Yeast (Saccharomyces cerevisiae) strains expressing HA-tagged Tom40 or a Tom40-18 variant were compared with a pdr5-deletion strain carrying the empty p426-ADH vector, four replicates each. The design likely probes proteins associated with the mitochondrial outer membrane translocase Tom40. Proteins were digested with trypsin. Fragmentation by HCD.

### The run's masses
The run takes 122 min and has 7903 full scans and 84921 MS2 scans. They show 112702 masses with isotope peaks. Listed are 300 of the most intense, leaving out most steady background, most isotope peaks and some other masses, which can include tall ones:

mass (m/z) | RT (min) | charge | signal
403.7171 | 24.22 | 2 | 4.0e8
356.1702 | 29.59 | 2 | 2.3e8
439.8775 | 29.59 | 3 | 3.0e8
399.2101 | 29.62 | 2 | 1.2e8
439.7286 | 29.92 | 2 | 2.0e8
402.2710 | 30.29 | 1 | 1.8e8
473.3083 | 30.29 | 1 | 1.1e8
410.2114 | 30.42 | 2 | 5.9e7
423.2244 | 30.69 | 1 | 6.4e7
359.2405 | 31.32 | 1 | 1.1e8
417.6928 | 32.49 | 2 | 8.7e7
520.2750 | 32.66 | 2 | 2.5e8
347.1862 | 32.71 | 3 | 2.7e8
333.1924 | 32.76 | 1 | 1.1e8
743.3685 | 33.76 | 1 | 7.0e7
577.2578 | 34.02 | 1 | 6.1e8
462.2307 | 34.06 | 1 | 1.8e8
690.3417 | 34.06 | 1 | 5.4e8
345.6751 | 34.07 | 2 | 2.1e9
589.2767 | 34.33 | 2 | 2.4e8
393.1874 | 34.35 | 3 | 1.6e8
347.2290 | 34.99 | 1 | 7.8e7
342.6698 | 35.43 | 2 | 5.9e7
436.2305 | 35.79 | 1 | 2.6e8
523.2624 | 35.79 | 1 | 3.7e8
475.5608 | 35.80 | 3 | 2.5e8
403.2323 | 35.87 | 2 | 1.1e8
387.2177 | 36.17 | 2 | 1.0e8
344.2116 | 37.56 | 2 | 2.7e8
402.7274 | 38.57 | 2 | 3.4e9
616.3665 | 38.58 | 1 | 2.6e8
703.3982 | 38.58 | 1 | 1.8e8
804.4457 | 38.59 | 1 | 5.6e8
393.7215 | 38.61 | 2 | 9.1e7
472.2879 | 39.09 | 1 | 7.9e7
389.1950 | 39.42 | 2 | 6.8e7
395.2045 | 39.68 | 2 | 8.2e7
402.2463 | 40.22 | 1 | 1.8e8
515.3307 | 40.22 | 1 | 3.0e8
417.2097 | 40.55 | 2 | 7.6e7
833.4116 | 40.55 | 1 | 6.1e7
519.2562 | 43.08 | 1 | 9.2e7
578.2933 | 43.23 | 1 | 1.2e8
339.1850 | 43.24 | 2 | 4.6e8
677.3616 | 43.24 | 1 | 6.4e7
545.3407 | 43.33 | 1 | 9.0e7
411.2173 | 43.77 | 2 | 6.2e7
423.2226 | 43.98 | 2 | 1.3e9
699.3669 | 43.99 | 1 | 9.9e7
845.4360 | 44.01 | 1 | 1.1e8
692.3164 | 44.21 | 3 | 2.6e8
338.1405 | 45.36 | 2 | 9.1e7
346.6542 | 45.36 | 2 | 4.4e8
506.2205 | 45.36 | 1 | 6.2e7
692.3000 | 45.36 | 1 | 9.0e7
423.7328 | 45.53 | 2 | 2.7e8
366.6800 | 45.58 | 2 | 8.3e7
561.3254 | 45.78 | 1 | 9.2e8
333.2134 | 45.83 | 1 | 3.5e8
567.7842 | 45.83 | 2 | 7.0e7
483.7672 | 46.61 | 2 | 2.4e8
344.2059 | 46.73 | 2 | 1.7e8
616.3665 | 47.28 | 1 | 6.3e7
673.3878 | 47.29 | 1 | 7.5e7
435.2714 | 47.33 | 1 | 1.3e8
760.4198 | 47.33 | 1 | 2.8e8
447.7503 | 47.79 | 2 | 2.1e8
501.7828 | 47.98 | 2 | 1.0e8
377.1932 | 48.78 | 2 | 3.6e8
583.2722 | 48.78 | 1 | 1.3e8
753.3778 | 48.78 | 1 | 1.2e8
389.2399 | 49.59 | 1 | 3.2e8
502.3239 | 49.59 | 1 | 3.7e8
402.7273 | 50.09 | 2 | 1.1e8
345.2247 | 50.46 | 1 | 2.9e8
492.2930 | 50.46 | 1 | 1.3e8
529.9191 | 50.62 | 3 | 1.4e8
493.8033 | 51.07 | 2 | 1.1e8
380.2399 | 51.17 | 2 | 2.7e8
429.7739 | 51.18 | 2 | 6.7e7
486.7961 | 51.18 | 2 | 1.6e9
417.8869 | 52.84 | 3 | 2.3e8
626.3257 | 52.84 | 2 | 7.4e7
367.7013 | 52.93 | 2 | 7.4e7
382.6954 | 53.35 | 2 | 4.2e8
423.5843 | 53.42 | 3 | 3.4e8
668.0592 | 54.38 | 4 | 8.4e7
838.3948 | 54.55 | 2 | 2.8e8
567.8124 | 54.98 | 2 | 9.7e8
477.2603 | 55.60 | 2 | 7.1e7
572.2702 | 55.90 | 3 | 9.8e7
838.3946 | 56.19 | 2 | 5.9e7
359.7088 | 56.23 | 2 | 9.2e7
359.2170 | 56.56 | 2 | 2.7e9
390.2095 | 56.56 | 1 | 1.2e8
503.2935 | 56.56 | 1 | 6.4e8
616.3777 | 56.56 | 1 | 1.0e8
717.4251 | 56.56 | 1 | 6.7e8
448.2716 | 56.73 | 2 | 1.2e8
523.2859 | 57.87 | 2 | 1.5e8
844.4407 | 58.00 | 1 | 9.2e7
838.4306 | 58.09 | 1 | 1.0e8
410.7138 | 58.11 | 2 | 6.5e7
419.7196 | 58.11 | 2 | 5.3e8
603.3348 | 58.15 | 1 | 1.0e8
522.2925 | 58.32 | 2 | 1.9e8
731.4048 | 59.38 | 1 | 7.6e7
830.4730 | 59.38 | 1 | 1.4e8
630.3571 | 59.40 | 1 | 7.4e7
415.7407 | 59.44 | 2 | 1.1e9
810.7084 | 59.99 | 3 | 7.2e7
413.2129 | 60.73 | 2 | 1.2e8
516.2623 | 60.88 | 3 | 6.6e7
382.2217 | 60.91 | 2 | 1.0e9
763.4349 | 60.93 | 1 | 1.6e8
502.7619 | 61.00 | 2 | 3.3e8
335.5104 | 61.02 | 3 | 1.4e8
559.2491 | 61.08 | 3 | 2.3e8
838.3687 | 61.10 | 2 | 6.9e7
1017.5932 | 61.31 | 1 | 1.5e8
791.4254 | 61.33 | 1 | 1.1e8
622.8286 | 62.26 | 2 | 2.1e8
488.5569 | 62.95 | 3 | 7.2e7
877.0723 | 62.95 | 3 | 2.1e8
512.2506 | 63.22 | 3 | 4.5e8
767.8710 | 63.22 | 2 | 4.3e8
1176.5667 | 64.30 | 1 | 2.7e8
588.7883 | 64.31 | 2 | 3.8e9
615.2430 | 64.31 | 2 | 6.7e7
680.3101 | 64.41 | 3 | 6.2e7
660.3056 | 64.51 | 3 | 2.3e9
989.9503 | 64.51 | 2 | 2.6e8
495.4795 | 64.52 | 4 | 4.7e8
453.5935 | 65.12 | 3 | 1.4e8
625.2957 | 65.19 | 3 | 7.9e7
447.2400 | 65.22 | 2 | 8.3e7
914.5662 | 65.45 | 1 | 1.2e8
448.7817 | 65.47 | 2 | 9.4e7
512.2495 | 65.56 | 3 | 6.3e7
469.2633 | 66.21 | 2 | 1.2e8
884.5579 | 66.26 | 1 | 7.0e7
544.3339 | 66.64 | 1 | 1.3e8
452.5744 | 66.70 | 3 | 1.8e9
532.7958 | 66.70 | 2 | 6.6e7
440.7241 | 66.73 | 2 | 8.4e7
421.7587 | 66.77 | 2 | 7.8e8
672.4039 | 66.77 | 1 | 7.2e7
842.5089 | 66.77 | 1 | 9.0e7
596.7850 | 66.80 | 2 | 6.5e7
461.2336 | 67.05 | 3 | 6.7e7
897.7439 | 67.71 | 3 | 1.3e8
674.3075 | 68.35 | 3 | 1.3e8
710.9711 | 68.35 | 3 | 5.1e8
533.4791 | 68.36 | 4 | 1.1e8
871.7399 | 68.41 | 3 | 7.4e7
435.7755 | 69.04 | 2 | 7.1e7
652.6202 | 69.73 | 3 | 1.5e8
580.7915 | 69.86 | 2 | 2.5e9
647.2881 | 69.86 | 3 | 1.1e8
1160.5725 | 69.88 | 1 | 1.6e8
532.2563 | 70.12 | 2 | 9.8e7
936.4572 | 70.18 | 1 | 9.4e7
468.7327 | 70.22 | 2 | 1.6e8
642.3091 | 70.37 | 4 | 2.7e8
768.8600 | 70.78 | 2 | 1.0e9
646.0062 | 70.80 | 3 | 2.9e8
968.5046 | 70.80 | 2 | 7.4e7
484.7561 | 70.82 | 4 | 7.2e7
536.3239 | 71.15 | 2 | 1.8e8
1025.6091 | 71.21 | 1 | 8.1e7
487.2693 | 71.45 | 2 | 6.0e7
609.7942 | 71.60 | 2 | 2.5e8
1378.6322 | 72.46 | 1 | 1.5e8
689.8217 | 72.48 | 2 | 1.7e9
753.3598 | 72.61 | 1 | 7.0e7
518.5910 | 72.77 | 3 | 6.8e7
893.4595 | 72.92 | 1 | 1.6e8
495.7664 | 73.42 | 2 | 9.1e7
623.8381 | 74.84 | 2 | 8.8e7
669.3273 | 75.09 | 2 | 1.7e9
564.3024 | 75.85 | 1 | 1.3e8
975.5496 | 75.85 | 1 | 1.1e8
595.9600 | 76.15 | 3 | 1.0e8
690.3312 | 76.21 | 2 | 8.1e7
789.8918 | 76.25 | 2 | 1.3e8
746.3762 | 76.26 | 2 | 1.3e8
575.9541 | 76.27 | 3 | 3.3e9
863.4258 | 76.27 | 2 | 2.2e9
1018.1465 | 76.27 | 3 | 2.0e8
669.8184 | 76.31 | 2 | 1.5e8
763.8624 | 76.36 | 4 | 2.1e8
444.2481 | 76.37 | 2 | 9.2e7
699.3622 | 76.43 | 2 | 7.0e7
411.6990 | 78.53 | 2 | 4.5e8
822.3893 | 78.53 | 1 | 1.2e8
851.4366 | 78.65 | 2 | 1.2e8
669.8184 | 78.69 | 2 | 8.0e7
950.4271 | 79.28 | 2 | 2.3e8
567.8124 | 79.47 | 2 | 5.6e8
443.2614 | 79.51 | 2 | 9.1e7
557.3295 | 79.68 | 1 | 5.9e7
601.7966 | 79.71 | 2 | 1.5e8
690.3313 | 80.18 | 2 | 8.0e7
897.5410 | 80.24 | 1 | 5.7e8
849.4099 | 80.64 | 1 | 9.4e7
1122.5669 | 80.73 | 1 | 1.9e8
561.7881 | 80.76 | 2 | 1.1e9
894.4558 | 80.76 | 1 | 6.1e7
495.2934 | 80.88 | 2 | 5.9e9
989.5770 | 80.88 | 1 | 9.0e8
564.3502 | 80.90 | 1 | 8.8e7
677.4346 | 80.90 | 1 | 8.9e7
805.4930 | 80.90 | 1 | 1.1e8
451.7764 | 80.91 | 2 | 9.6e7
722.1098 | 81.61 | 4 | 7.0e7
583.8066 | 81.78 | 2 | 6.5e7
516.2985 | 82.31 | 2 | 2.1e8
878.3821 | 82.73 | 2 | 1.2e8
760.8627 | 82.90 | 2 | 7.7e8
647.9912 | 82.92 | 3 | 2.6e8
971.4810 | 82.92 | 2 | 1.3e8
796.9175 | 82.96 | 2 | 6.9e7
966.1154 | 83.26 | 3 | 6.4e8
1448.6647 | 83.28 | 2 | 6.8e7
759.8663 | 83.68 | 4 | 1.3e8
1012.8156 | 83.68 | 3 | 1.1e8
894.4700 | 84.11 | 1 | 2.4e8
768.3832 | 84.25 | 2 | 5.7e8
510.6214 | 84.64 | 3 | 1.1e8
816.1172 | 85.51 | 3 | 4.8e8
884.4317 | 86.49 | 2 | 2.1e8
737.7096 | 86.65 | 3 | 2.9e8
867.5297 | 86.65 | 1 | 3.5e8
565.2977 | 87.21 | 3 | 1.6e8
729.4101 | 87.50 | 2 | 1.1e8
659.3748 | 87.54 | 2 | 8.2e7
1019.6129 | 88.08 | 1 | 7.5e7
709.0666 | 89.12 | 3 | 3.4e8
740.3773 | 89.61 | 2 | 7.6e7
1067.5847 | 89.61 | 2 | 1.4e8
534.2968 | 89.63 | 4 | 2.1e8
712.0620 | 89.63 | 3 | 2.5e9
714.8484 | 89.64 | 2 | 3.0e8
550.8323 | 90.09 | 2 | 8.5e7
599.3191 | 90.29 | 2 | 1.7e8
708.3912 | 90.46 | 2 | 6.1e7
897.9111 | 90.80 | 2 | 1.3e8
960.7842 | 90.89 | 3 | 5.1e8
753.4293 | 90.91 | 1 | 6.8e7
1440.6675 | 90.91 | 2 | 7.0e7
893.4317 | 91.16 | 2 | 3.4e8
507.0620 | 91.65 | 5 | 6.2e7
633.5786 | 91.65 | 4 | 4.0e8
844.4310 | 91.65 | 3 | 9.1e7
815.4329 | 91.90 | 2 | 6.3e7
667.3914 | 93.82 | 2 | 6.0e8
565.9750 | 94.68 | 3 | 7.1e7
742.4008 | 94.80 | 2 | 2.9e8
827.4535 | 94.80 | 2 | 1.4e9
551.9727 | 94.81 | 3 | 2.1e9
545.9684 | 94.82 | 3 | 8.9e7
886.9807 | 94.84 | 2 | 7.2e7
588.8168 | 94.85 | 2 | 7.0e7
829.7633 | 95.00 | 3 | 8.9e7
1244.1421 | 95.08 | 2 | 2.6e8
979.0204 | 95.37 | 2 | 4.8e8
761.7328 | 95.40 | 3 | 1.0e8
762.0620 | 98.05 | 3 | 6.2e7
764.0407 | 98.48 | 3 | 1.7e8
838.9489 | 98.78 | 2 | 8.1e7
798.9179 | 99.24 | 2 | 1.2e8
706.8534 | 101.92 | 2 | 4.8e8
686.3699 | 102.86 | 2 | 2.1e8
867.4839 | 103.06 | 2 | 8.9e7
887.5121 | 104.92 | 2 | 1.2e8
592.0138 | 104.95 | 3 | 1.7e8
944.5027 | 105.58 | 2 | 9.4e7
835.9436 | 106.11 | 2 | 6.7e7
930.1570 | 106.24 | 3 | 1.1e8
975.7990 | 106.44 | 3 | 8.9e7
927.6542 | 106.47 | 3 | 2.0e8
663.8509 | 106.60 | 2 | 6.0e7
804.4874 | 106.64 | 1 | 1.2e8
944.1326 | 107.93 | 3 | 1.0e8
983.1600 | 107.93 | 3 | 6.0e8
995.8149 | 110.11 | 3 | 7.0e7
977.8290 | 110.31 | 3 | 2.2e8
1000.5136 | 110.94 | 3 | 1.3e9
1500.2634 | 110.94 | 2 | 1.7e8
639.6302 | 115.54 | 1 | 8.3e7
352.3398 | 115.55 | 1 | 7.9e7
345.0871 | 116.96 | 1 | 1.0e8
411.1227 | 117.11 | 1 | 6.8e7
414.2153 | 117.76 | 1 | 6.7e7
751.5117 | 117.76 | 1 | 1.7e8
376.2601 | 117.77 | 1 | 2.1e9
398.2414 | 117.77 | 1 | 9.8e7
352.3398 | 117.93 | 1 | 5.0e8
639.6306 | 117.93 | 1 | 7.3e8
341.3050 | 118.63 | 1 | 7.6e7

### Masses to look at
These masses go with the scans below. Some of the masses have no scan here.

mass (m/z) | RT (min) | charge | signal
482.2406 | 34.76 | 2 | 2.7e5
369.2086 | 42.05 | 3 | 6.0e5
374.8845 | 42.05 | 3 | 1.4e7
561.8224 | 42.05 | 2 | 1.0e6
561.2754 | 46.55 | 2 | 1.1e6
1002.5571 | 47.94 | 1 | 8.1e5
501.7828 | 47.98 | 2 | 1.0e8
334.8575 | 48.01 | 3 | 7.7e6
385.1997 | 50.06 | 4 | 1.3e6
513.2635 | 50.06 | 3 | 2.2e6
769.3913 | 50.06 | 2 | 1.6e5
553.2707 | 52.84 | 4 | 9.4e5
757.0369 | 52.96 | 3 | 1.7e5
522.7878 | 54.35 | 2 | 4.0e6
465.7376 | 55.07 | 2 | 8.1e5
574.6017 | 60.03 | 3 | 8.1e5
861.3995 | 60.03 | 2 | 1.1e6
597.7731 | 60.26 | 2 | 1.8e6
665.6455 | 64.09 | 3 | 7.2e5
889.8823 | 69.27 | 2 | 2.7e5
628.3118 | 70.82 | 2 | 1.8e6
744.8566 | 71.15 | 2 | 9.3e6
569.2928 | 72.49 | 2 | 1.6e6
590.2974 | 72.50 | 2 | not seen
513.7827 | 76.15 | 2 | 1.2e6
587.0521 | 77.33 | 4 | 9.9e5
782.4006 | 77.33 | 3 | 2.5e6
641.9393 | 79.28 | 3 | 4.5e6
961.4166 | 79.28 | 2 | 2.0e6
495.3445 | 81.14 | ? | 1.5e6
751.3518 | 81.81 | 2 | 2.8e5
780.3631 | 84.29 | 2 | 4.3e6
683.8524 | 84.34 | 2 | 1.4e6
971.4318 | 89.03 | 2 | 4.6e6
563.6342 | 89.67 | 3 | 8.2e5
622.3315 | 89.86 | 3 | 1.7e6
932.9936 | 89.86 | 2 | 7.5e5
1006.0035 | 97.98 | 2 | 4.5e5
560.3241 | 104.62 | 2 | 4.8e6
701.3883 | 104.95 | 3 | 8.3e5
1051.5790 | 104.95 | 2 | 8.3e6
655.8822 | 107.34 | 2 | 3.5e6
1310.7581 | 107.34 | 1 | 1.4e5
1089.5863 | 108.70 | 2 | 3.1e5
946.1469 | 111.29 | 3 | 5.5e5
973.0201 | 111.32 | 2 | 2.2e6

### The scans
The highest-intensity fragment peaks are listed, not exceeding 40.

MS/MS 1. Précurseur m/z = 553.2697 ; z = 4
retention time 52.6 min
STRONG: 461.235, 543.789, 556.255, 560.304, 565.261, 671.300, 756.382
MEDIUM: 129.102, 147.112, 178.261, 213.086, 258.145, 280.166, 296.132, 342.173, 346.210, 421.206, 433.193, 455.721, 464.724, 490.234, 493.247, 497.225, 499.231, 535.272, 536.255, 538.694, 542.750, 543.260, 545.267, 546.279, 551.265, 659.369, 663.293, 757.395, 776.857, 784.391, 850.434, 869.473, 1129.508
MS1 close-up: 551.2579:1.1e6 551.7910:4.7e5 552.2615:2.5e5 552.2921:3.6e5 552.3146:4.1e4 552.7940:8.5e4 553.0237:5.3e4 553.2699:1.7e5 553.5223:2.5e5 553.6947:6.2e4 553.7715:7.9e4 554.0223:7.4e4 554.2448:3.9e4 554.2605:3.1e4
Candidate sequences:
* SAHHIHSASSNPDIN[Ammonia-loss]VVDAQK - 75%
* none of these - 25%
Interpreted peaks: y1-H2O+ 129.102, y1+ 147.112, PD internal 213.086, y2-NH3+ 258.145, b3+ 296.132, b6++ 342.173, y3+ 346.210, b8++ 421.206, b4+ 433.193, b9-H2O++ 455.721, y4+ 461.235, b9++ 464.724, b10-H2O++ 499.231, b5+ 546.279, b11-H2O++ 556.255, y5+ 560.304, b11++ 565.261, y6+ 659.369, b13++ 671.300, y7+ 756.382, y8+ 869.473, b11+ 1129.508

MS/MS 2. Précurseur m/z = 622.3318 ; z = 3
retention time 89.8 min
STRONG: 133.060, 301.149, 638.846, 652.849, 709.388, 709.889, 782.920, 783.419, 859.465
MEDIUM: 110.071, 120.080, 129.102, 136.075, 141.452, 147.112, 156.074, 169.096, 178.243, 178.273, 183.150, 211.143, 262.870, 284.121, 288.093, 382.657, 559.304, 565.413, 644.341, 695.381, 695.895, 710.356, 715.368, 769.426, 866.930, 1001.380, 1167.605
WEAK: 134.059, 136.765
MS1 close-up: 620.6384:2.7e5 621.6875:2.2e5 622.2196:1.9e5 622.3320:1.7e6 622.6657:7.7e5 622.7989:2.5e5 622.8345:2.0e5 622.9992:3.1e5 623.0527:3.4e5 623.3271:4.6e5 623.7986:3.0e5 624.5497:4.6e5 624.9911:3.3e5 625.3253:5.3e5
Candidate sequences:
* KPILISAAEEDHIFPAN - 90%
Interpreted peaks: imm. H 110.071, imm. F 120.080, y1+ 133.060, PA internal 169.096, PI-CO internal 183.150, PI internal 211.143, y3-NH3+ 284.121, y3+ 301.149, b5+ 565.413, b12-NH3++ 644.341, b12++ 652.849, b13++ 709.388, b13++ M+1 709.889, b14++ 782.920, b14++ M+1 783.419, b11+ 1167.605

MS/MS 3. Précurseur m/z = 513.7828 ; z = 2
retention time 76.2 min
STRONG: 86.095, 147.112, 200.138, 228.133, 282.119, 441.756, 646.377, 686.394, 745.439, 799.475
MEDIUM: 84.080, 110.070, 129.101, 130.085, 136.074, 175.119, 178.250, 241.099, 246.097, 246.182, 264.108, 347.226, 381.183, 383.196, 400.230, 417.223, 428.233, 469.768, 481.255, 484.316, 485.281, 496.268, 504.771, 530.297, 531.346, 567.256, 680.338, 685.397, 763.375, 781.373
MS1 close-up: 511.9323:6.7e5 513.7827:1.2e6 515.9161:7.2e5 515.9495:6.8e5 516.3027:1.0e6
Candidate sequences:
* GSHVDALTVK - 99%
Interpreted peaks: imm. K-NH3 84.080, imm. L/I 86.095, imm. H 110.070, y1-H2O+ 129.101, y1-NH3+ 130.085, y1+ 147.112, y2+ 246.182, b3-H2O+ 264.108, b3+ 282.119, y3+ 347.226, b4+ 381.183, y8++ 441.756, y9++ 485.281, parent-H2O++ 504.771, y5+ 531.346, b6+ 567.256, y6+ 646.377, b7+ 680.338, y7+ 745.439, b8-H2O+ 763.375, b8+ 781.373

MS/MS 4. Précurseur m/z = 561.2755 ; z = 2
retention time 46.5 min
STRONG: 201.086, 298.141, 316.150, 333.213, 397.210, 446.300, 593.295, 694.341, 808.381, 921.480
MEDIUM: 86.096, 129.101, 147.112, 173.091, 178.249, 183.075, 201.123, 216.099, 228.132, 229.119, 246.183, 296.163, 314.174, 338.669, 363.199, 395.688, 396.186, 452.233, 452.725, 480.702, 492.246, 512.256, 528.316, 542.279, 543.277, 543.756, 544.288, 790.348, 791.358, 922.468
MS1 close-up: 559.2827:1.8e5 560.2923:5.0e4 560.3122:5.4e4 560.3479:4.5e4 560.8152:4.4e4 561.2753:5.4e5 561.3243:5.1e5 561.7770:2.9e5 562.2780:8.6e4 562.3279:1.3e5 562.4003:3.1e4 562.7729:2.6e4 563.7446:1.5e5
Candidate sequences:
* EALNTTETSR - 99%
Interpreted peaks: imm. L/I 86.096, a2+ 173.091, b2-H2O+ 183.075, b2+ 201.086, NT internal 216.099, b3-H2O+ 296.163, b3+ 314.174, y6-H2O++ 338.669, y3+ 363.199, y7-H2O++ 395.688, y7-NH3++ 396.186, y8-H2O++ 452.233, y8-NH3++ 452.725, y4+ 492.246, y5+ 593.295, y6+ 694.341, y7-NH3+ 791.358, y7+ 808.381, y8+ 921.480

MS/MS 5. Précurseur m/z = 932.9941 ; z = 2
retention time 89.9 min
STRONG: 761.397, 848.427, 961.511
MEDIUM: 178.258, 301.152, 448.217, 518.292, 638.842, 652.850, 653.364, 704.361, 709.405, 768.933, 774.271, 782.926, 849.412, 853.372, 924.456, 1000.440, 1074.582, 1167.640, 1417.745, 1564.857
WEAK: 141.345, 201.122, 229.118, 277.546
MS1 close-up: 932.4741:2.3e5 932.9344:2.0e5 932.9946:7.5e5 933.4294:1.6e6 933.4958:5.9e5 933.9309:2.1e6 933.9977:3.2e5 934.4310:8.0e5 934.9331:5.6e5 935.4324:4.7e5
The same neutral mass as scan 2, at another charge and at about the same time. Recurring here: scan 2's b12++, b13++, b14++ and y3+.
Candidate sequences:
* KPILISAAEEDHIFPAN - 85%
* none of these - 15%
Interpreted peaks: y3+ 301.152, y4+ 448.217, b10-NH3++ 518.292, b12++ 652.850, b13++ 709.405, b14++ 782.926, b11+ 1167.640, b13+ 1417.745, b14+ 1564.857

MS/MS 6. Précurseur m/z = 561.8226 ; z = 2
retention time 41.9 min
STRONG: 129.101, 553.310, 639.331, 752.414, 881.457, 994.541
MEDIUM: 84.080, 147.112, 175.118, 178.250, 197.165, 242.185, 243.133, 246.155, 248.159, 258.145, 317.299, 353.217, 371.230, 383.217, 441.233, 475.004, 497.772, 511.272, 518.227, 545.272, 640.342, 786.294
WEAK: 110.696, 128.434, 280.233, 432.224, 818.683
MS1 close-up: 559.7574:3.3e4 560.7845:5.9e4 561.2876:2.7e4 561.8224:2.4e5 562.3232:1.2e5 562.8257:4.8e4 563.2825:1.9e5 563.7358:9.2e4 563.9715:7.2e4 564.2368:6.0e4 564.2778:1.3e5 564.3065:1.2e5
Candidate sequences:
* KLEIQQHAR - 99%
Interpreted peaks: imm. K-NH3 84.080, y1+ 175.118, b2+ 242.185, LE internal 243.133, y2+ 246.155, b3-H2O+ 353.217, b3+ 371.230, y3+ 383.217, y7-H2O++ 432.224, y7++ 441.233, y8++ 497.772, y4+ 511.272, parent-NH3++ 553.310, y5+ 639.331, y6+ 752.414, y7+ 881.457, y8+ 994.541

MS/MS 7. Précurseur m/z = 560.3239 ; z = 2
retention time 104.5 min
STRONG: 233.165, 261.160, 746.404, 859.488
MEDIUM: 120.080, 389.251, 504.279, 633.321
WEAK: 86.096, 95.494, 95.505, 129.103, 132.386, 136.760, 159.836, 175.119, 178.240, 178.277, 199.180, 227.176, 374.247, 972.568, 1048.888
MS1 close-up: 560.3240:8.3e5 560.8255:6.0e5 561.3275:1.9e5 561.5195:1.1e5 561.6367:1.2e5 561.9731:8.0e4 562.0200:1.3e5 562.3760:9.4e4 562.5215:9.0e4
Candidate sequences:
* FILLEDLTR - 99%
Interpreted peaks: imm. L/I 86.096, imm. F 120.080, y1+ 175.119, IL-CO internal 199.180, IL internal 227.176, a2+ 233.165, b2+ 261.160, b3+ 374.247, y3+ 389.251, y4+ 504.279, y5+ 633.321, y6+ 746.404, y7+ 859.488, y8+ 972.568

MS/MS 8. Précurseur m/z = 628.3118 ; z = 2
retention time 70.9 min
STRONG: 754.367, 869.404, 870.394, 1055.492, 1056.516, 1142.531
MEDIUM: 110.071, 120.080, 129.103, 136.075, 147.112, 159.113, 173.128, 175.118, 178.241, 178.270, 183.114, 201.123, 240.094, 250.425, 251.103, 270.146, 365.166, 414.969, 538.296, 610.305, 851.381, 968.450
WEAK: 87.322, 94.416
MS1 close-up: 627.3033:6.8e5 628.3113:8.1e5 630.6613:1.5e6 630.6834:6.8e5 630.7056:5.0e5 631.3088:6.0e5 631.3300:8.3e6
Candidate sequences:
* ISSVDTDYSLR - 99%
Interpreted peaks: imm. Y 136.075, a2+ 173.128, y1+ 175.118, b2-H2O+ 183.114, b2+ 201.123, YS internal 251.103, b3-H2O+ 270.146, y4+ 538.296, y6+ 754.367, y7-H2O+ 851.381, y7+ 869.404, y8+ 968.450, y9+ 1055.492, y10+ 1142.531

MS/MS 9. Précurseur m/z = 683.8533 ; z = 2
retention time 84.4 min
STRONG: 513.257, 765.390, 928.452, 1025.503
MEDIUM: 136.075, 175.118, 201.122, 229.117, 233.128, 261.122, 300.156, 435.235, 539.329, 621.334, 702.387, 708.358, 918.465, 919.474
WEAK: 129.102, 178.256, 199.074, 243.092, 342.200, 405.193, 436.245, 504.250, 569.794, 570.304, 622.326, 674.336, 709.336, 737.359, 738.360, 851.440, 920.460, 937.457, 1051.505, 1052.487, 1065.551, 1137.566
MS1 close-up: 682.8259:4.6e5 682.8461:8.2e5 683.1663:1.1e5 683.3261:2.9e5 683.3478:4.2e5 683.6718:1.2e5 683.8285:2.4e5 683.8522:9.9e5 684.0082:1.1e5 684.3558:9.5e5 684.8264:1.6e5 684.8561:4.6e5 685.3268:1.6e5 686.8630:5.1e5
Candidate sequences:
* LDIPYGSSVPYR - 99%
Interpreted peaks: imm. Y 136.075, y1+ 175.118, a2+ 201.122, b2+ 229.117, PY-CO internal 233.128, PY internal 261.122, b3+ 342.200, y3+ 435.235, y9-H2O++ 504.250, y9++ 513.257, y10++ 569.794, y5+ 621.334, y6+ 708.358, y7+ 765.390, y8+ 928.452, y9+ 1025.503

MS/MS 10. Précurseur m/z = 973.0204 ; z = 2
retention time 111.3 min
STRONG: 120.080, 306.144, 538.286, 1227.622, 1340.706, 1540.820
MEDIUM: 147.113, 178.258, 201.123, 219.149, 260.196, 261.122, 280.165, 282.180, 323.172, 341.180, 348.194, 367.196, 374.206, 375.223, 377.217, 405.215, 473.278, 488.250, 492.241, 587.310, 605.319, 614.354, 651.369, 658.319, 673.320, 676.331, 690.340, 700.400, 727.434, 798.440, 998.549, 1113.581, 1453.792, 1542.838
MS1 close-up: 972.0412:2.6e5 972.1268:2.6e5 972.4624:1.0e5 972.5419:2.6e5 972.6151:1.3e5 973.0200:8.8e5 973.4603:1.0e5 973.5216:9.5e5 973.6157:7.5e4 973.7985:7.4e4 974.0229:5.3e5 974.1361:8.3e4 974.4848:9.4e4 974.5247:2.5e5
Candidate sequences:
* TGFVSLLNDSLFIYDLK - 99%
Interpreted peaks: imm. F 120.080, y1+ 147.113, SL internal 201.123, y2+ 260.196, b3+ 306.144, y3+ 375.223, a4+ 377.217, b4+ 405.215, b5+ 492.241, y4+ 538.286, y5+ 651.369, b7-H2O+ 700.400, y6+ 798.440, y8+ 998.549, y9+ 1113.581, y10+ 1227.622, y11+ 1340.706, y12+ 1453.792, y13+ 1540.820

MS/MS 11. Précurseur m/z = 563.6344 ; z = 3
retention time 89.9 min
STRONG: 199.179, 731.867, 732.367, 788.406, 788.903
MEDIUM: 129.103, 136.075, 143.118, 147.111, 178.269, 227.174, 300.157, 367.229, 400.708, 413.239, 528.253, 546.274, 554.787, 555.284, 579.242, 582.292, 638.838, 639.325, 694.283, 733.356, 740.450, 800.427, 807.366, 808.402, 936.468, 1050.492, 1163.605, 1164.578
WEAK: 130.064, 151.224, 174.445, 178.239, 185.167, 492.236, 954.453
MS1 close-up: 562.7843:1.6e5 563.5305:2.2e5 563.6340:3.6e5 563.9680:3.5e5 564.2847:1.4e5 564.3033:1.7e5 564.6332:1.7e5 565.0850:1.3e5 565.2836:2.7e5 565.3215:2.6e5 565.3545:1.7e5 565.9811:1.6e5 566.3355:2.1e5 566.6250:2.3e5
Candidate sequences:
* ILGEILDKIDSGC[+71.0371]NK - 90%
Interpreted peaks: y1-H2O+ 129.103, y1+ 147.111, a2+ 199.179, b2+ 227.174, LGE internal 300.157, b4+ 413.239, y10++ 582.292, y11++ 638.838, y6+ 694.283, y13++ 731.867, y13++ M+1 732.367, y14++ 788.406, y14++ M+1 788.903, y7+ 807.366, y9+ 1050.492

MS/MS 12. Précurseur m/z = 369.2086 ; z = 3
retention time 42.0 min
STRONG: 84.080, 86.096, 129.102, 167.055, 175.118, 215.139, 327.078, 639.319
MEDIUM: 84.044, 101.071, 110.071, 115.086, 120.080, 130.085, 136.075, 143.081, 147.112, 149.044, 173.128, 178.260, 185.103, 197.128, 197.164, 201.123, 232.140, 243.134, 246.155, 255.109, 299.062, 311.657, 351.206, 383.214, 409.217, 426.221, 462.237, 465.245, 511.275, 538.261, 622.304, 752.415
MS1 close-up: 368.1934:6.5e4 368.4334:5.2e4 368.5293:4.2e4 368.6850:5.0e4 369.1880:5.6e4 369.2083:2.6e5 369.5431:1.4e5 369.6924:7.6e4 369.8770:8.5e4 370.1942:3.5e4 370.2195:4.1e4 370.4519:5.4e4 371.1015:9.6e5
Candidate sequences:
* KLEIQ[Ammonia-loss]QHAR - 45%
* none of these - 55%
Interpreted peaks: imm. E-H2O 84.044, imm. K-NH3 84.080, imm. L/I 86.096, imm. Q 101.071, imm. H 110.071, y1+ 175.118, y2+ 246.155, y5++ 311.657, y3+ 383.214, y4+ 511.275, y5+ 622.304

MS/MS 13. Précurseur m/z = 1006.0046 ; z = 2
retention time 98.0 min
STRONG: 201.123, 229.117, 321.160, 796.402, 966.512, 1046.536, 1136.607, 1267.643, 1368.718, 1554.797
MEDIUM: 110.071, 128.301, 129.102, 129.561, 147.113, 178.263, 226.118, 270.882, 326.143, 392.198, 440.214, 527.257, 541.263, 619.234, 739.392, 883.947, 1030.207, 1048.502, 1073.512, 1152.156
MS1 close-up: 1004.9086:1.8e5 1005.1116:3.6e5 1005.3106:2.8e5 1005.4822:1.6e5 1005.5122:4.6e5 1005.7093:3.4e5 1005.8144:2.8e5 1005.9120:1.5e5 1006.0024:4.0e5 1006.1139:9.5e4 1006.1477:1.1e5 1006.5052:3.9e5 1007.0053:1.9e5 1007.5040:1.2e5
Candidate sequences:
* LDAGTNATMGIGLGYALAC[+71.0371]K - 90%
Interpreted peaks: y1-H2O+ 129.102, y1+ 147.113, a2+ 201.123, b2+ 229.117, y2+ 321.160, y3+ 392.198, b5-H2O+ 440.214, y6+ 739.392, y7+ 796.402, y9+ 966.512, y11+ 1136.607, y12+ 1267.643, y13+ 1368.718

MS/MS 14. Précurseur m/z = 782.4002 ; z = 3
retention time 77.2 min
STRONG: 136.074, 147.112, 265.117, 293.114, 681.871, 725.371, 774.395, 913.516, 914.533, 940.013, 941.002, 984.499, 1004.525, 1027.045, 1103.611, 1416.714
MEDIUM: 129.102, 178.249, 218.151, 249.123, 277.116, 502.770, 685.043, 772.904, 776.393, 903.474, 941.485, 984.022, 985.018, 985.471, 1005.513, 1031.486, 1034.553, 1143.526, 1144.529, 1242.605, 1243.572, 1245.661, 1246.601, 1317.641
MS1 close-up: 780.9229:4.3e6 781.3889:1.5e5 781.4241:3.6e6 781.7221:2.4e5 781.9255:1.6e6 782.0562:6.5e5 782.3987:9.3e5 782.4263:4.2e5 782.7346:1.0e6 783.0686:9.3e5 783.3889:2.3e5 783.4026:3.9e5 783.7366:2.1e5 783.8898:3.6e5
Candidate sequences:
* YESSPSHIELVVTEKEEAVAK - 90%
Interpreted peaks: y1-H2O+ 129.102, imm. Y 136.074, y1+ 147.112, y2+ 218.151, a2+ 265.117, b2+ 293.114, y9++ 502.770, parent-H2O+++ 776.393, y8+ 903.474, y17++ 940.013, y9+ 1004.525, y19++ 1027.045, y10+ 1103.611, b10+ 1143.526, b10+ M+1 1144.529, b11+ 1242.605

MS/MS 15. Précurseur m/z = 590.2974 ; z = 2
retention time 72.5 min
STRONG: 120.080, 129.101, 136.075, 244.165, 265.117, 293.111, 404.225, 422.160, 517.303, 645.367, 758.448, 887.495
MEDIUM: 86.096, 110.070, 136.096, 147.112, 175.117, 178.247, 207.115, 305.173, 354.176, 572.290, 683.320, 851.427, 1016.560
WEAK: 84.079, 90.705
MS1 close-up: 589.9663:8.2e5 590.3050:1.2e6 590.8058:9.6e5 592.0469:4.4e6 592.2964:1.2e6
Candidate sequences:
* EYEAAVEQLK - 65%
* none of these - 35%
Interpreted peaks: imm. L/I 86.096, imm. Y 136.075, y1+ 147.112, a2+ 265.117, b3+ 422.160, y4+ 517.303, y7+ 758.448, y8+ 887.495

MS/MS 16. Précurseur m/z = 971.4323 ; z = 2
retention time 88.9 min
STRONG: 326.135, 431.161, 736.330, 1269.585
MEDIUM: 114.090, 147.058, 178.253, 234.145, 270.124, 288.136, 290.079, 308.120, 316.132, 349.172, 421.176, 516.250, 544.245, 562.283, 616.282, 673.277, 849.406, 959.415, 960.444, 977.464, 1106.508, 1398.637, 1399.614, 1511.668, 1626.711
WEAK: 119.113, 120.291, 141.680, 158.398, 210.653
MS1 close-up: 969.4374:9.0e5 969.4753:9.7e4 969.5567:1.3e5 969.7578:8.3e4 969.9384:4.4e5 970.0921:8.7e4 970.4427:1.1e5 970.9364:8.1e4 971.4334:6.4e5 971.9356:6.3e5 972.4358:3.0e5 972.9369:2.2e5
Candidate sequences:
* [+42.0106]-VC[+71.0371]DIEYEQLC[+71.0371]NVDSK - 40%
* none of these - 60%
Interpreted peaks: a1+ 114.090, y2+ 234.145, a2+ 288.136, C[+71.0371]D internal 290.079, b2+ 316.132, y3+ 349.172, b3+ 431.161, a4+ 516.250, b4+ 544.245, y5+ 562.283, b5+ 673.277, y6+ 736.330, y7+ 849.406, y8-NH3+ 960.444, y8+ 977.464, y9+ 1106.508, y10+ 1269.585, y11+ 1398.637, y13+ 1626.711

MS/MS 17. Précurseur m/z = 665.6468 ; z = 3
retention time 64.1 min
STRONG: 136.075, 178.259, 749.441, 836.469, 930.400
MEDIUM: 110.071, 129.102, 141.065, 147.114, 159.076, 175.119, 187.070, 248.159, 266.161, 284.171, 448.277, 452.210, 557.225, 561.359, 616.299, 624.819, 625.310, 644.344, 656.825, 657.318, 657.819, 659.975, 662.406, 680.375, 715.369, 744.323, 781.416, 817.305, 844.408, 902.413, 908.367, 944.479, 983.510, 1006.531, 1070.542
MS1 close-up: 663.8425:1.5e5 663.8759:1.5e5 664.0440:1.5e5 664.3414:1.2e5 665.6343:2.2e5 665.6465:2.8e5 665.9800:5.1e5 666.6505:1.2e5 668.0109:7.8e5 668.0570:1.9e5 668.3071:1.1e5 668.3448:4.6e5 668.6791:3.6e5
Candidate sequences:
* QDSKDSTYSM[Oxidation]SSTLSLTK - 99%
Interpreted peaks: y1-H2O+ 129.102, imm. Y 136.075, y1+ 147.114, y2+ 248.159, y4+ 448.277, b5-NH3+ 557.225, y5+ 561.359, parent-NH3+++ 659.975, y6+ 662.406, b7-H2O+ 744.323, y7+ 749.441, y8+ 836.469, b8-NH3+ 908.367, y9+ 983.510, y10+ 1070.542

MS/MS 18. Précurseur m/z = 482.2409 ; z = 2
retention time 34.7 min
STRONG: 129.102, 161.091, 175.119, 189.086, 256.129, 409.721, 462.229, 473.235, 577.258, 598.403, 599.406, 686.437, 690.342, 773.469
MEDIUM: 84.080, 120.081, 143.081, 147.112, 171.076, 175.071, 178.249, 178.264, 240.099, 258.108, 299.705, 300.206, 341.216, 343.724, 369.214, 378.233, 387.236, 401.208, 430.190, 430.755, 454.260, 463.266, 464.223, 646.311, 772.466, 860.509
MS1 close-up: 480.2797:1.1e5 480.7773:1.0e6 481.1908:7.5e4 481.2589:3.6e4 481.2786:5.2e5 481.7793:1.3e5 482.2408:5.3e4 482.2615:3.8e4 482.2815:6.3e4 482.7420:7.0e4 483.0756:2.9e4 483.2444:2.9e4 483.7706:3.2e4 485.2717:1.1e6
Candidate sequences: unidentified

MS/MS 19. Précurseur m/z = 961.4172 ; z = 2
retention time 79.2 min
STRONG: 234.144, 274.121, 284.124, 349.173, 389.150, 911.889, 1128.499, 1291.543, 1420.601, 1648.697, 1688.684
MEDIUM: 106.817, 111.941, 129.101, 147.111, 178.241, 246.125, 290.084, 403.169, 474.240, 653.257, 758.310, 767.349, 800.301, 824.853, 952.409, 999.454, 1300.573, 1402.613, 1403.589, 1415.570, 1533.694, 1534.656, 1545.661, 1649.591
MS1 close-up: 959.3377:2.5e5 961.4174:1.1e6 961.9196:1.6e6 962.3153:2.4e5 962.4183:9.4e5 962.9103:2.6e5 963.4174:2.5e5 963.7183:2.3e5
Candidate sequences:
* VC[Propionamide]DIEYEQLC[Propionamide]NVDSK with a sodium ion in place of a proton (+21.982 Da); the site is not settled - 40%
* none of these - 60%
Interpreted peaks: y1-H2O+ 129.101, y1+ 147.111, y2+ 234.144, a2+ 246.125, b2+ 274.121, b3+ 389.150, y6+ 758.310, y12++ 767.349, y13++ 824.853, y14++ 911.889, parent-H2O++ 952.409, y8+ 999.454, y9+ 1128.499, y10+ 1291.543, y11-H2O+ 1402.613, y11-NH3+ 1403.589, y11+ 1420.601, y12+ 1533.694, b12-NH3+ 1534.656, y13+ 1648.697, b13+ 1688.684

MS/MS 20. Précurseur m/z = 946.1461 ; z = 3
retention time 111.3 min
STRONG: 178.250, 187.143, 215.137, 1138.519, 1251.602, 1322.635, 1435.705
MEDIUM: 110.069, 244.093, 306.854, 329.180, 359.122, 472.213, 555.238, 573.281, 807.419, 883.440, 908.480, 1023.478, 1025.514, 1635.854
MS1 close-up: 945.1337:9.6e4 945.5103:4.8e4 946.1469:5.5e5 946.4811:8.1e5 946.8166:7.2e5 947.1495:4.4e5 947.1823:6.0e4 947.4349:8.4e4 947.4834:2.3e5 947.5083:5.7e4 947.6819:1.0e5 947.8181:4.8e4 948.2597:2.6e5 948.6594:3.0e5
Candidate sequences:
* TLNEDLTLTAESILAIDDTYNHFVK - 90%
Interpreted peaks: imm. H 110.069, a2+ 187.143, b2+ 215.137, NE internal 244.093, b3+ 329.180, NED internal 359.122, b5-H2O+ 555.238, y6+ 807.419, b8-NH3+ 883.440, y7+ 908.480, y8+ 1023.478, y18++ 1025.514, y9+ 1138.519, y10+ 1251.602, y11+ 1322.635, y12+ 1435.705, y14+ 1635.854

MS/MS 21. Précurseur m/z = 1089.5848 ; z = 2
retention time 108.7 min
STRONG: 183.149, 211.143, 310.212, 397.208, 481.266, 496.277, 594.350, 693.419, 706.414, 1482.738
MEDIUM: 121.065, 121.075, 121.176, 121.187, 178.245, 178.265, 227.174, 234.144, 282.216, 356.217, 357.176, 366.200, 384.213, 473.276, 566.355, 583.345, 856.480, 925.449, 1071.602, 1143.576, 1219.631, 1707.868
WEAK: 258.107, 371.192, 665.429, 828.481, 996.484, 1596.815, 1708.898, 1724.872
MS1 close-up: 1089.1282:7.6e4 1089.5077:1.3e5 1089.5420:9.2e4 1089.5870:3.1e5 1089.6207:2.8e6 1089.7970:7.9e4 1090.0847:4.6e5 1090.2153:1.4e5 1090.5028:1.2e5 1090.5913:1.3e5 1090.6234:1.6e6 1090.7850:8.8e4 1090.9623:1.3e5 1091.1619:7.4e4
Candidate sequences:
* LLVQEIPLEFAPFQYTNR - 90%
Interpreted peaks: b2+ 227.174, b5+ 583.345, y7+ 925.449, y8+ 996.484, y9+ 1143.576, y12+ 1482.738, y14-NH3+ 1707.868, y14+ 1724.872

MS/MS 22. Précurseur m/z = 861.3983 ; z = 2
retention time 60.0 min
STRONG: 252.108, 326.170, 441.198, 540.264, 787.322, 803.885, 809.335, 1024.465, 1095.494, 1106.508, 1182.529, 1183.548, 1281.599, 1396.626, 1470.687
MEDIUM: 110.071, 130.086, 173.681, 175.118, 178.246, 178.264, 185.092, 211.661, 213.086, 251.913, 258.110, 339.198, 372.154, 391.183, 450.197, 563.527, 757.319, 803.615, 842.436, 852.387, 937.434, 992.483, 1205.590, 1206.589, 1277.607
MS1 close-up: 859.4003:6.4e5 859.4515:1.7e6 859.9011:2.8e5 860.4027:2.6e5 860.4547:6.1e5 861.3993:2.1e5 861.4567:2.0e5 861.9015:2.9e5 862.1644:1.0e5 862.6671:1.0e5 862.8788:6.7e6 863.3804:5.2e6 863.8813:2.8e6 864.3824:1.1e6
Candidate sequences:
* DPLDVSASKTEEC[+71.0371]EK - 90%
Interpreted peaks: y1-NH3+ 130.086, a2+ 185.092, b2+ 213.086, b3+ 326.170, b4+ 441.198, y3+ 450.197, b5+ 540.264, y14++ 803.885, y6+ 809.335, parent-H2O++ 852.387, y7+ 937.434, y8+ 1024.465, y9+ 1095.494, y10+ 1182.529, y11+ 1281.599, y12+ 1396.626

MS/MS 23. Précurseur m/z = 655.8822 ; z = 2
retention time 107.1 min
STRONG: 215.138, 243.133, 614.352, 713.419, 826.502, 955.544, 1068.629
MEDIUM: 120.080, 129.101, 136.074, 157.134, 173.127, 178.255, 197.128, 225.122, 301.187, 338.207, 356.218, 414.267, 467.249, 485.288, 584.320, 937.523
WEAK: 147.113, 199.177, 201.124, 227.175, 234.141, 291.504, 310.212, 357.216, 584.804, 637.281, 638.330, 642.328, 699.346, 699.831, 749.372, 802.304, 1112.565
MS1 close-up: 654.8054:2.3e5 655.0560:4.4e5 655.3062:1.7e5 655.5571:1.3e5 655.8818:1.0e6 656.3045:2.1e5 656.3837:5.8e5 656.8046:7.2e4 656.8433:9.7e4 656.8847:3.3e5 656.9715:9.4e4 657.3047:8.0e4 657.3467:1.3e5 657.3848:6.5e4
Candidate sequences:
* ELLELVEALGPK - 99%
Interpreted peaks: y1-H2O+ 129.101, y1+ 147.113, a2+ 215.138, b2-H2O+ 225.122, LL internal 227.175, b2+ 243.133, y3+ 301.187, b3-H2O+ 338.207, b3+ 356.218, y7++ 357.216, y4+ 414.267, b4-H2O+ 467.249, y6+ 614.352, y7+ 713.419, y8+ 826.502, y9+ 955.544, y10+ 1068.629

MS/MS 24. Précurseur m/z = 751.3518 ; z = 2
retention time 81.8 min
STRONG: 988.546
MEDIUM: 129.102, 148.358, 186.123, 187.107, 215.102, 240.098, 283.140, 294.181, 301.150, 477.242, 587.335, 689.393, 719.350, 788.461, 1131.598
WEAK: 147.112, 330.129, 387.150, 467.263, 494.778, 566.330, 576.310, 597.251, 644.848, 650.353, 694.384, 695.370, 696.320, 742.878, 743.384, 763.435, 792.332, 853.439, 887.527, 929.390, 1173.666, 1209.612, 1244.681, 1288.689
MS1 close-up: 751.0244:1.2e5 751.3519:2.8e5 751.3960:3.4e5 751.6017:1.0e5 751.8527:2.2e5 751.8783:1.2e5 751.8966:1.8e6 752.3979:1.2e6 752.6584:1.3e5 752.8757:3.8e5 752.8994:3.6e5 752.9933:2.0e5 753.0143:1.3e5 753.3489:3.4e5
Candidate sequences:
* GALM[Oxidation]ALHGEGSGEEK - 60%
* none of these - 40%
Interpreted peaks: y1-H2O+ 129.102, y1+ 147.112, parent-CH4SO++ 719.350, y8+ 792.332, y9+ 929.390

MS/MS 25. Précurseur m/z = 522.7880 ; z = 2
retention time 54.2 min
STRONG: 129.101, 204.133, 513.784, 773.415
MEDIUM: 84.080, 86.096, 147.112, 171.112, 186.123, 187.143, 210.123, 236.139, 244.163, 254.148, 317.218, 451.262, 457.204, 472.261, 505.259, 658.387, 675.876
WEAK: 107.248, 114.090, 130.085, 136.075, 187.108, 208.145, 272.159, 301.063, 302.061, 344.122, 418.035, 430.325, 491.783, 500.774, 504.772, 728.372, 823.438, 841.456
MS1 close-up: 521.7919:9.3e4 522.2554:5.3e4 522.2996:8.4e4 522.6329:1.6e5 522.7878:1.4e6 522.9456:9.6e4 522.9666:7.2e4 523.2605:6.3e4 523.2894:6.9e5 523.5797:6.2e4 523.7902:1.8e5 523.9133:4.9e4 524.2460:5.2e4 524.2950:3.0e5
Candidate sequences:
* [Acetyl]-TKDNNLLGK - 85%
* none of these - 15%
Interpreted peaks: imm. K-NH3 84.080, imm. L/I 86.096, y1-H2O+ 129.101, y1-NH3+ 130.085, y1+ 147.112, LG internal 171.112, y2-H2O+ 186.123, y2-NH3+ 187.108, y2+ 204.133, a2+ 244.163, b2-H2O+ 254.148, b2+ 272.159, y3+ 317.218, DNN internal 344.122, y8++ 451.262, DNNL internal 457.204, parent-H2O++ 513.784, y6+ 658.387, b6+ 728.372, y7+ 773.415, b7-H2O+ 823.438, b7+ 841.456

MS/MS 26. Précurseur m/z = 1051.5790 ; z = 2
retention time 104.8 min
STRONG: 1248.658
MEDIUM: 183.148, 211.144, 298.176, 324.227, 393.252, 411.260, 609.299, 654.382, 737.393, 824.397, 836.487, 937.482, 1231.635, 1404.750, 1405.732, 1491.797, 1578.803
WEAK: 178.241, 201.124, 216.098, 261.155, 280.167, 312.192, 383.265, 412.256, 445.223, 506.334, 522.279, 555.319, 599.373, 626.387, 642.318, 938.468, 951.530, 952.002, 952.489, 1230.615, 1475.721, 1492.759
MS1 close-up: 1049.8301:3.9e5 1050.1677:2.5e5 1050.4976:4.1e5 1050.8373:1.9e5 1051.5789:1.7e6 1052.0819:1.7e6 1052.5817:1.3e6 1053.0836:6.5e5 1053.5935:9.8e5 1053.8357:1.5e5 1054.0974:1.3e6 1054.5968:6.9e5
Candidate sequences:
* SLPLLSSGVPTIISQSNFNK - 99%
Interpreted peaks: LP-CO internal 183.148, b2+ 201.124, LP internal 211.144, SQ internal 216.098, y2+ 261.155, b3-H2O+ 280.167, b3+ 298.176, PTI internal 312.192, LPL internal 324.227, a4+ 383.265, b4-H2O+ 393.252, b4+ 411.260, b5-H2O+ 506.334, y5+ 609.299, y14-H2O++ 737.393, y7+ 824.397, b9-H2O+ 836.487, y8+ 937.482, y18++ 951.530, y11-NH3+ 1231.635, y11+ 1248.658, y13+ 1404.750, y14+ 1491.797, y15+ 1578.803

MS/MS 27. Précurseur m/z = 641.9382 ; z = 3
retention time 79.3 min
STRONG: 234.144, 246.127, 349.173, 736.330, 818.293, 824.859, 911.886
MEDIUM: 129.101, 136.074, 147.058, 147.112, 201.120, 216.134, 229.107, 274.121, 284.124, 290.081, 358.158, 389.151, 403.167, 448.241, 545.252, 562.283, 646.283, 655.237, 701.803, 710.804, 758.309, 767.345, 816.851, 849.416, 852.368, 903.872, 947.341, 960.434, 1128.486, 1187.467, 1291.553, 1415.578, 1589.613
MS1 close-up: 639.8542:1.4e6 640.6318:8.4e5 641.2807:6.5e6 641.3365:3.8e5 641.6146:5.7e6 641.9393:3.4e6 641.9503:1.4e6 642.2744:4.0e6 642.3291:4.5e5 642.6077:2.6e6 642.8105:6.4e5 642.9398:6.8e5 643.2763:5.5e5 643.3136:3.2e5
Candidate sequences:
* VC[Propionamide]DIEYEQLC[Propionamide]NVDSK with an aluminium ion in place of three protons (+23.958 Da); the site is not settled - 40%
* none of these - 60%
Interpreted peaks: y1-H2O+ 129.101, imm. Y 136.074, y1+ 147.112, y2-H2O+ 216.134, y2+ 234.144, a2+ 246.127, b2+ 274.121, C[+71.0371]D internal 290.081, y3+ 349.173, b3+ 389.151, C[+71.0371]DI internal 403.167, y4+ 448.241, y5-NH3+ 545.252, y5+ 562.283, b5+ 655.237, y6+ 736.330, y13-H2O++ 816.851, b6+ 818.293, y7+ 849.416, y14-H2O++ 903.872, b7+ 947.341, y8-NH3+ 960.434

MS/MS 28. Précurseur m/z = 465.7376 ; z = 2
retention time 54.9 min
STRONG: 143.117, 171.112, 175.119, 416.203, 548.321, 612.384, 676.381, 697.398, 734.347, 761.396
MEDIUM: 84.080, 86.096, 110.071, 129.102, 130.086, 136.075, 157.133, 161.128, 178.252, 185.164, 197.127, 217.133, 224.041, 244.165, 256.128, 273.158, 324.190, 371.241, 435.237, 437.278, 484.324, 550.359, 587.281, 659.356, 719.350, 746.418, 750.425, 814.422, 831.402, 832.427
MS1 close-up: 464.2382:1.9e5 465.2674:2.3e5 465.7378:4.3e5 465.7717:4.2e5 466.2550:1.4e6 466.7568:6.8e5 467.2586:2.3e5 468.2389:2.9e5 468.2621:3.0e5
Candidate sequences:
* VPFNDNPK - 98%
Interpreted peaks: imm. K-NH3 84.080, y1-H2O+ 129.102, y1-NH3+ 130.086, b2+ 197.127, y2+ 244.165, y7++ 416.203, y5+ 587.281, y6+ 734.347, y7+ 831.402

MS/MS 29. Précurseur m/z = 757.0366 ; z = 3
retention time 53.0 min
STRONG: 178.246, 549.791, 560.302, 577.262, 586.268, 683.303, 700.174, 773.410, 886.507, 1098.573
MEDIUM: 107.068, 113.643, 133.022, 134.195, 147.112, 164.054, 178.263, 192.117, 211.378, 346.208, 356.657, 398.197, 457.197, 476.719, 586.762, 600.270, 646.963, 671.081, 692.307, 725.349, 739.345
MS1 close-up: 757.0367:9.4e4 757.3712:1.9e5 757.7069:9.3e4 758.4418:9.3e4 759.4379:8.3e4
Candidate sequences: no confident match

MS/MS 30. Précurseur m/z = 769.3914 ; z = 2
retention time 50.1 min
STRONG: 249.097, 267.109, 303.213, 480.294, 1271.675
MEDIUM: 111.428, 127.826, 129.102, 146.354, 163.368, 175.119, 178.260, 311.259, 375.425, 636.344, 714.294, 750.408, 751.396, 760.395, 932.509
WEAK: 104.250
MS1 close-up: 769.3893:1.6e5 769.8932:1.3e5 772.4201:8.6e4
Candidate sequences:
* EHPEIESVHPHVK - 90%
Interpreted peaks: y1-H2O+ 129.102, b2-H2O+ 249.097, b2+ 267.109, y4+ 480.294, y11++ 636.344, parent-H2O++ 760.395, y8+ 932.509, y11+ 1271.675

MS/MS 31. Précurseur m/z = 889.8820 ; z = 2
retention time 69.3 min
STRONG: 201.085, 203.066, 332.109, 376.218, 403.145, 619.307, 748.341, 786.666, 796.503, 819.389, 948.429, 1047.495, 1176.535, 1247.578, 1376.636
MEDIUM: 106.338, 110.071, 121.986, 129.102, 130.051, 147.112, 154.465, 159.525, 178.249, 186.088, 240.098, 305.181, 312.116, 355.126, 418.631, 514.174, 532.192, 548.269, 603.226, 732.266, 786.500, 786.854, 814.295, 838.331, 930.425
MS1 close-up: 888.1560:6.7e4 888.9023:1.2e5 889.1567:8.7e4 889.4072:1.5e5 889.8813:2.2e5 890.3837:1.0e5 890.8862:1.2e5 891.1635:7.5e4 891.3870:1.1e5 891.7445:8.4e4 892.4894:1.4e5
Candidate sequences:
* SDEAEAEVEAEAGDAGTK - 99%
Interpreted peaks: y1-H2O+ 129.102, y1+ 147.112, EA internal 201.085, b2+ 203.066, y3+ 305.181, b3+ 332.109, y4+ 376.218, b4+ 403.145, b5-H2O+ 514.174, b5+ 532.192, y6+ 548.269, b6+ 603.226, y7+ 619.307, b7+ 732.266, y8+ 748.341, y9+ 819.389, y10-H2O+ 930.425, y10+ 948.429, y11+ 1047.495, y12+ 1176.535, y13+ 1247.578, y14+ 1376.636

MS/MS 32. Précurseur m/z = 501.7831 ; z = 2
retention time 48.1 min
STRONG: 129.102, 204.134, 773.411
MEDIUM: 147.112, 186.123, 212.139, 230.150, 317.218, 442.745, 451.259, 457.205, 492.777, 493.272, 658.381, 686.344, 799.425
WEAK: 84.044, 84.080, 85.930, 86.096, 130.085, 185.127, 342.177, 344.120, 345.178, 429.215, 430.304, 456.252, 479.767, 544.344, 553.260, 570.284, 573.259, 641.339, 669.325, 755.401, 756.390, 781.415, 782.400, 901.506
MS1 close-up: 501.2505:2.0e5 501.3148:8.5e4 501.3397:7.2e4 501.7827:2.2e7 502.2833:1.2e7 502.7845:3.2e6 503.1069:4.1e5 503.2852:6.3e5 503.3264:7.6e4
Against scan 25, the neutral mass is about 42.01 Da lighter. Recurring here: that scan's y1+, y2+, y3+, y6+, y7+ and y8++. Shifted by that mass: scan 25's b2+ to 230.150.
Candidate sequences:
* TKDNNLLGK - 99%
Interpreted peaks: imm. K-NH3 84.080, imm. L/I 86.096, y1-H2O+ 129.102, y1-NH3+ 130.085, y1+ 147.112, y2-H2O+ 186.123, y2+ 204.134, b2-H2O+ 212.139, b2+ 230.150, y3+ 317.218, NNL internal 342.177, DNN internal 344.120, b3+ 345.178, y4+ 430.304, y8-NH3++ 442.745, y8++ 451.259, DNNL internal 457.205, parent-H2O++ 492.777, parent-NH3++ 493.272, y5+ 544.344, b5+ 573.259, y6+ 658.381, b6-NH3+ 669.325, b6+ 686.344, y7-H2O+ 755.401, y7-NH3+ 756.390, y7+ 773.411, b7-H2O+ 781.415, b7-NH3+ 782.400, b7+ 799.425, y8+ 901.506

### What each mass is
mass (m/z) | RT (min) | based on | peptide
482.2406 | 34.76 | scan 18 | unassigned
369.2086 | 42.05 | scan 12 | KLEIQ[Ammonia-loss]QHAR (only a guess)
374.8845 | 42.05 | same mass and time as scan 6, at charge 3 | KLEIQQHAR
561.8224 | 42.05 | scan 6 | KLEIQQHAR
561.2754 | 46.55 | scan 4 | EALNTTETSR
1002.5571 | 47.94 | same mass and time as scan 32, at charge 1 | TKDNNLLGK
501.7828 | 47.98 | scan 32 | TKDNNLLGK
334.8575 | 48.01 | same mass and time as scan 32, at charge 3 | TKDNNLLGK
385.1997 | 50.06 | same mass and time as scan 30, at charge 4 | EHPEIESVHPHVK
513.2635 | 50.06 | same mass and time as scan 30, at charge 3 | EHPEIESVHPHVK
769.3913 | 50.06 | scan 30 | EHPEIESVHPHVK
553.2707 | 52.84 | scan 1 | SAHHIHSASSNPDIN[Ammonia-loss]VVDAQK (uncertain)
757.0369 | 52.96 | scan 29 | unassigned
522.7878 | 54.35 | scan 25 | [Acetyl]-TKDNNLLGK
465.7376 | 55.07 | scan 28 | VPFNDNPK
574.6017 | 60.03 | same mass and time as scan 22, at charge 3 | DPLDVSASKTEEC[+71.0371]EK
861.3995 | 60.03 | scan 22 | DPLDVSASKTEEC[+71.0371]EK
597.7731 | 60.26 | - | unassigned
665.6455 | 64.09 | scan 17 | QDSKDSTYSM[Oxidation]SSTLSLTK
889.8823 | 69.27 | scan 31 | SDEAEAEVEAEAGDAGTK
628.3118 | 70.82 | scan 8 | ISSVDTDYSLR
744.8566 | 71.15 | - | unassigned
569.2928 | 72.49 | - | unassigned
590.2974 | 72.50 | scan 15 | EYEAAVEQLK (uncertain)
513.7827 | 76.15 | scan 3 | GSHVDALTVK
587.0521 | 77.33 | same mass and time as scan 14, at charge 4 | YESSPSHIELVVTEKEEAVAK
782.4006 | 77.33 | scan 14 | YESSPSHIELVVTEKEEAVAK
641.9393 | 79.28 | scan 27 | VC[Propionamide]DIEYEQLC[Propionamide]NVDSK plus an aluminium ion in place of three protons (+23.958 Da), site not determined (only a guess)
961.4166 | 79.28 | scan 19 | VC[Propionamide]DIEYEQLC[Propionamide]NVDSK plus a sodium ion in place of a proton (+21.982 Da), site not determined (only a guess)
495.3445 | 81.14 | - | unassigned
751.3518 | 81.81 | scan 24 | GALM[Oxidation]ALHGEGSGEEK (uncertain)
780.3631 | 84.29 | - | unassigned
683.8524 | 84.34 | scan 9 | LDIPYGSSVPYR
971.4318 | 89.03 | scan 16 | [+42.0106]-VC[+71.0371]DIEYEQLC[+71.0371]NVDSK (only a guess)
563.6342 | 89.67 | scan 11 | ILGEILDKIDSGC[+71.0371]NK
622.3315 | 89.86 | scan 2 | KPILISAAEEDHIFPAN
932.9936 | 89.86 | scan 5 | KPILISAAEEDHIFPAN
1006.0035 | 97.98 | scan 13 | LDAGTNATMGIGLGYALAC[+71.0371]K
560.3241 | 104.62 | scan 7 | FILLEDLTR
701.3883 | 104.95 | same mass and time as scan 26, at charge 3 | SLPLLSSGVPTIISQSNFNK
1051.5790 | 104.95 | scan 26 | SLPLLSSGVPTIISQSNFNK
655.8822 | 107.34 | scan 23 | ELLELVEALGPK
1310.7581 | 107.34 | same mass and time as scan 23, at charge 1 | ELLELVEALGPK
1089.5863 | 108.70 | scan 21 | LLVQEIPLEFAPFQYTNR
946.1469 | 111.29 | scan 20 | TLNEDLTLTAESILAIDDTYNHFVK
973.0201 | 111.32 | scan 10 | TGFVSLLNDSLFIYDLK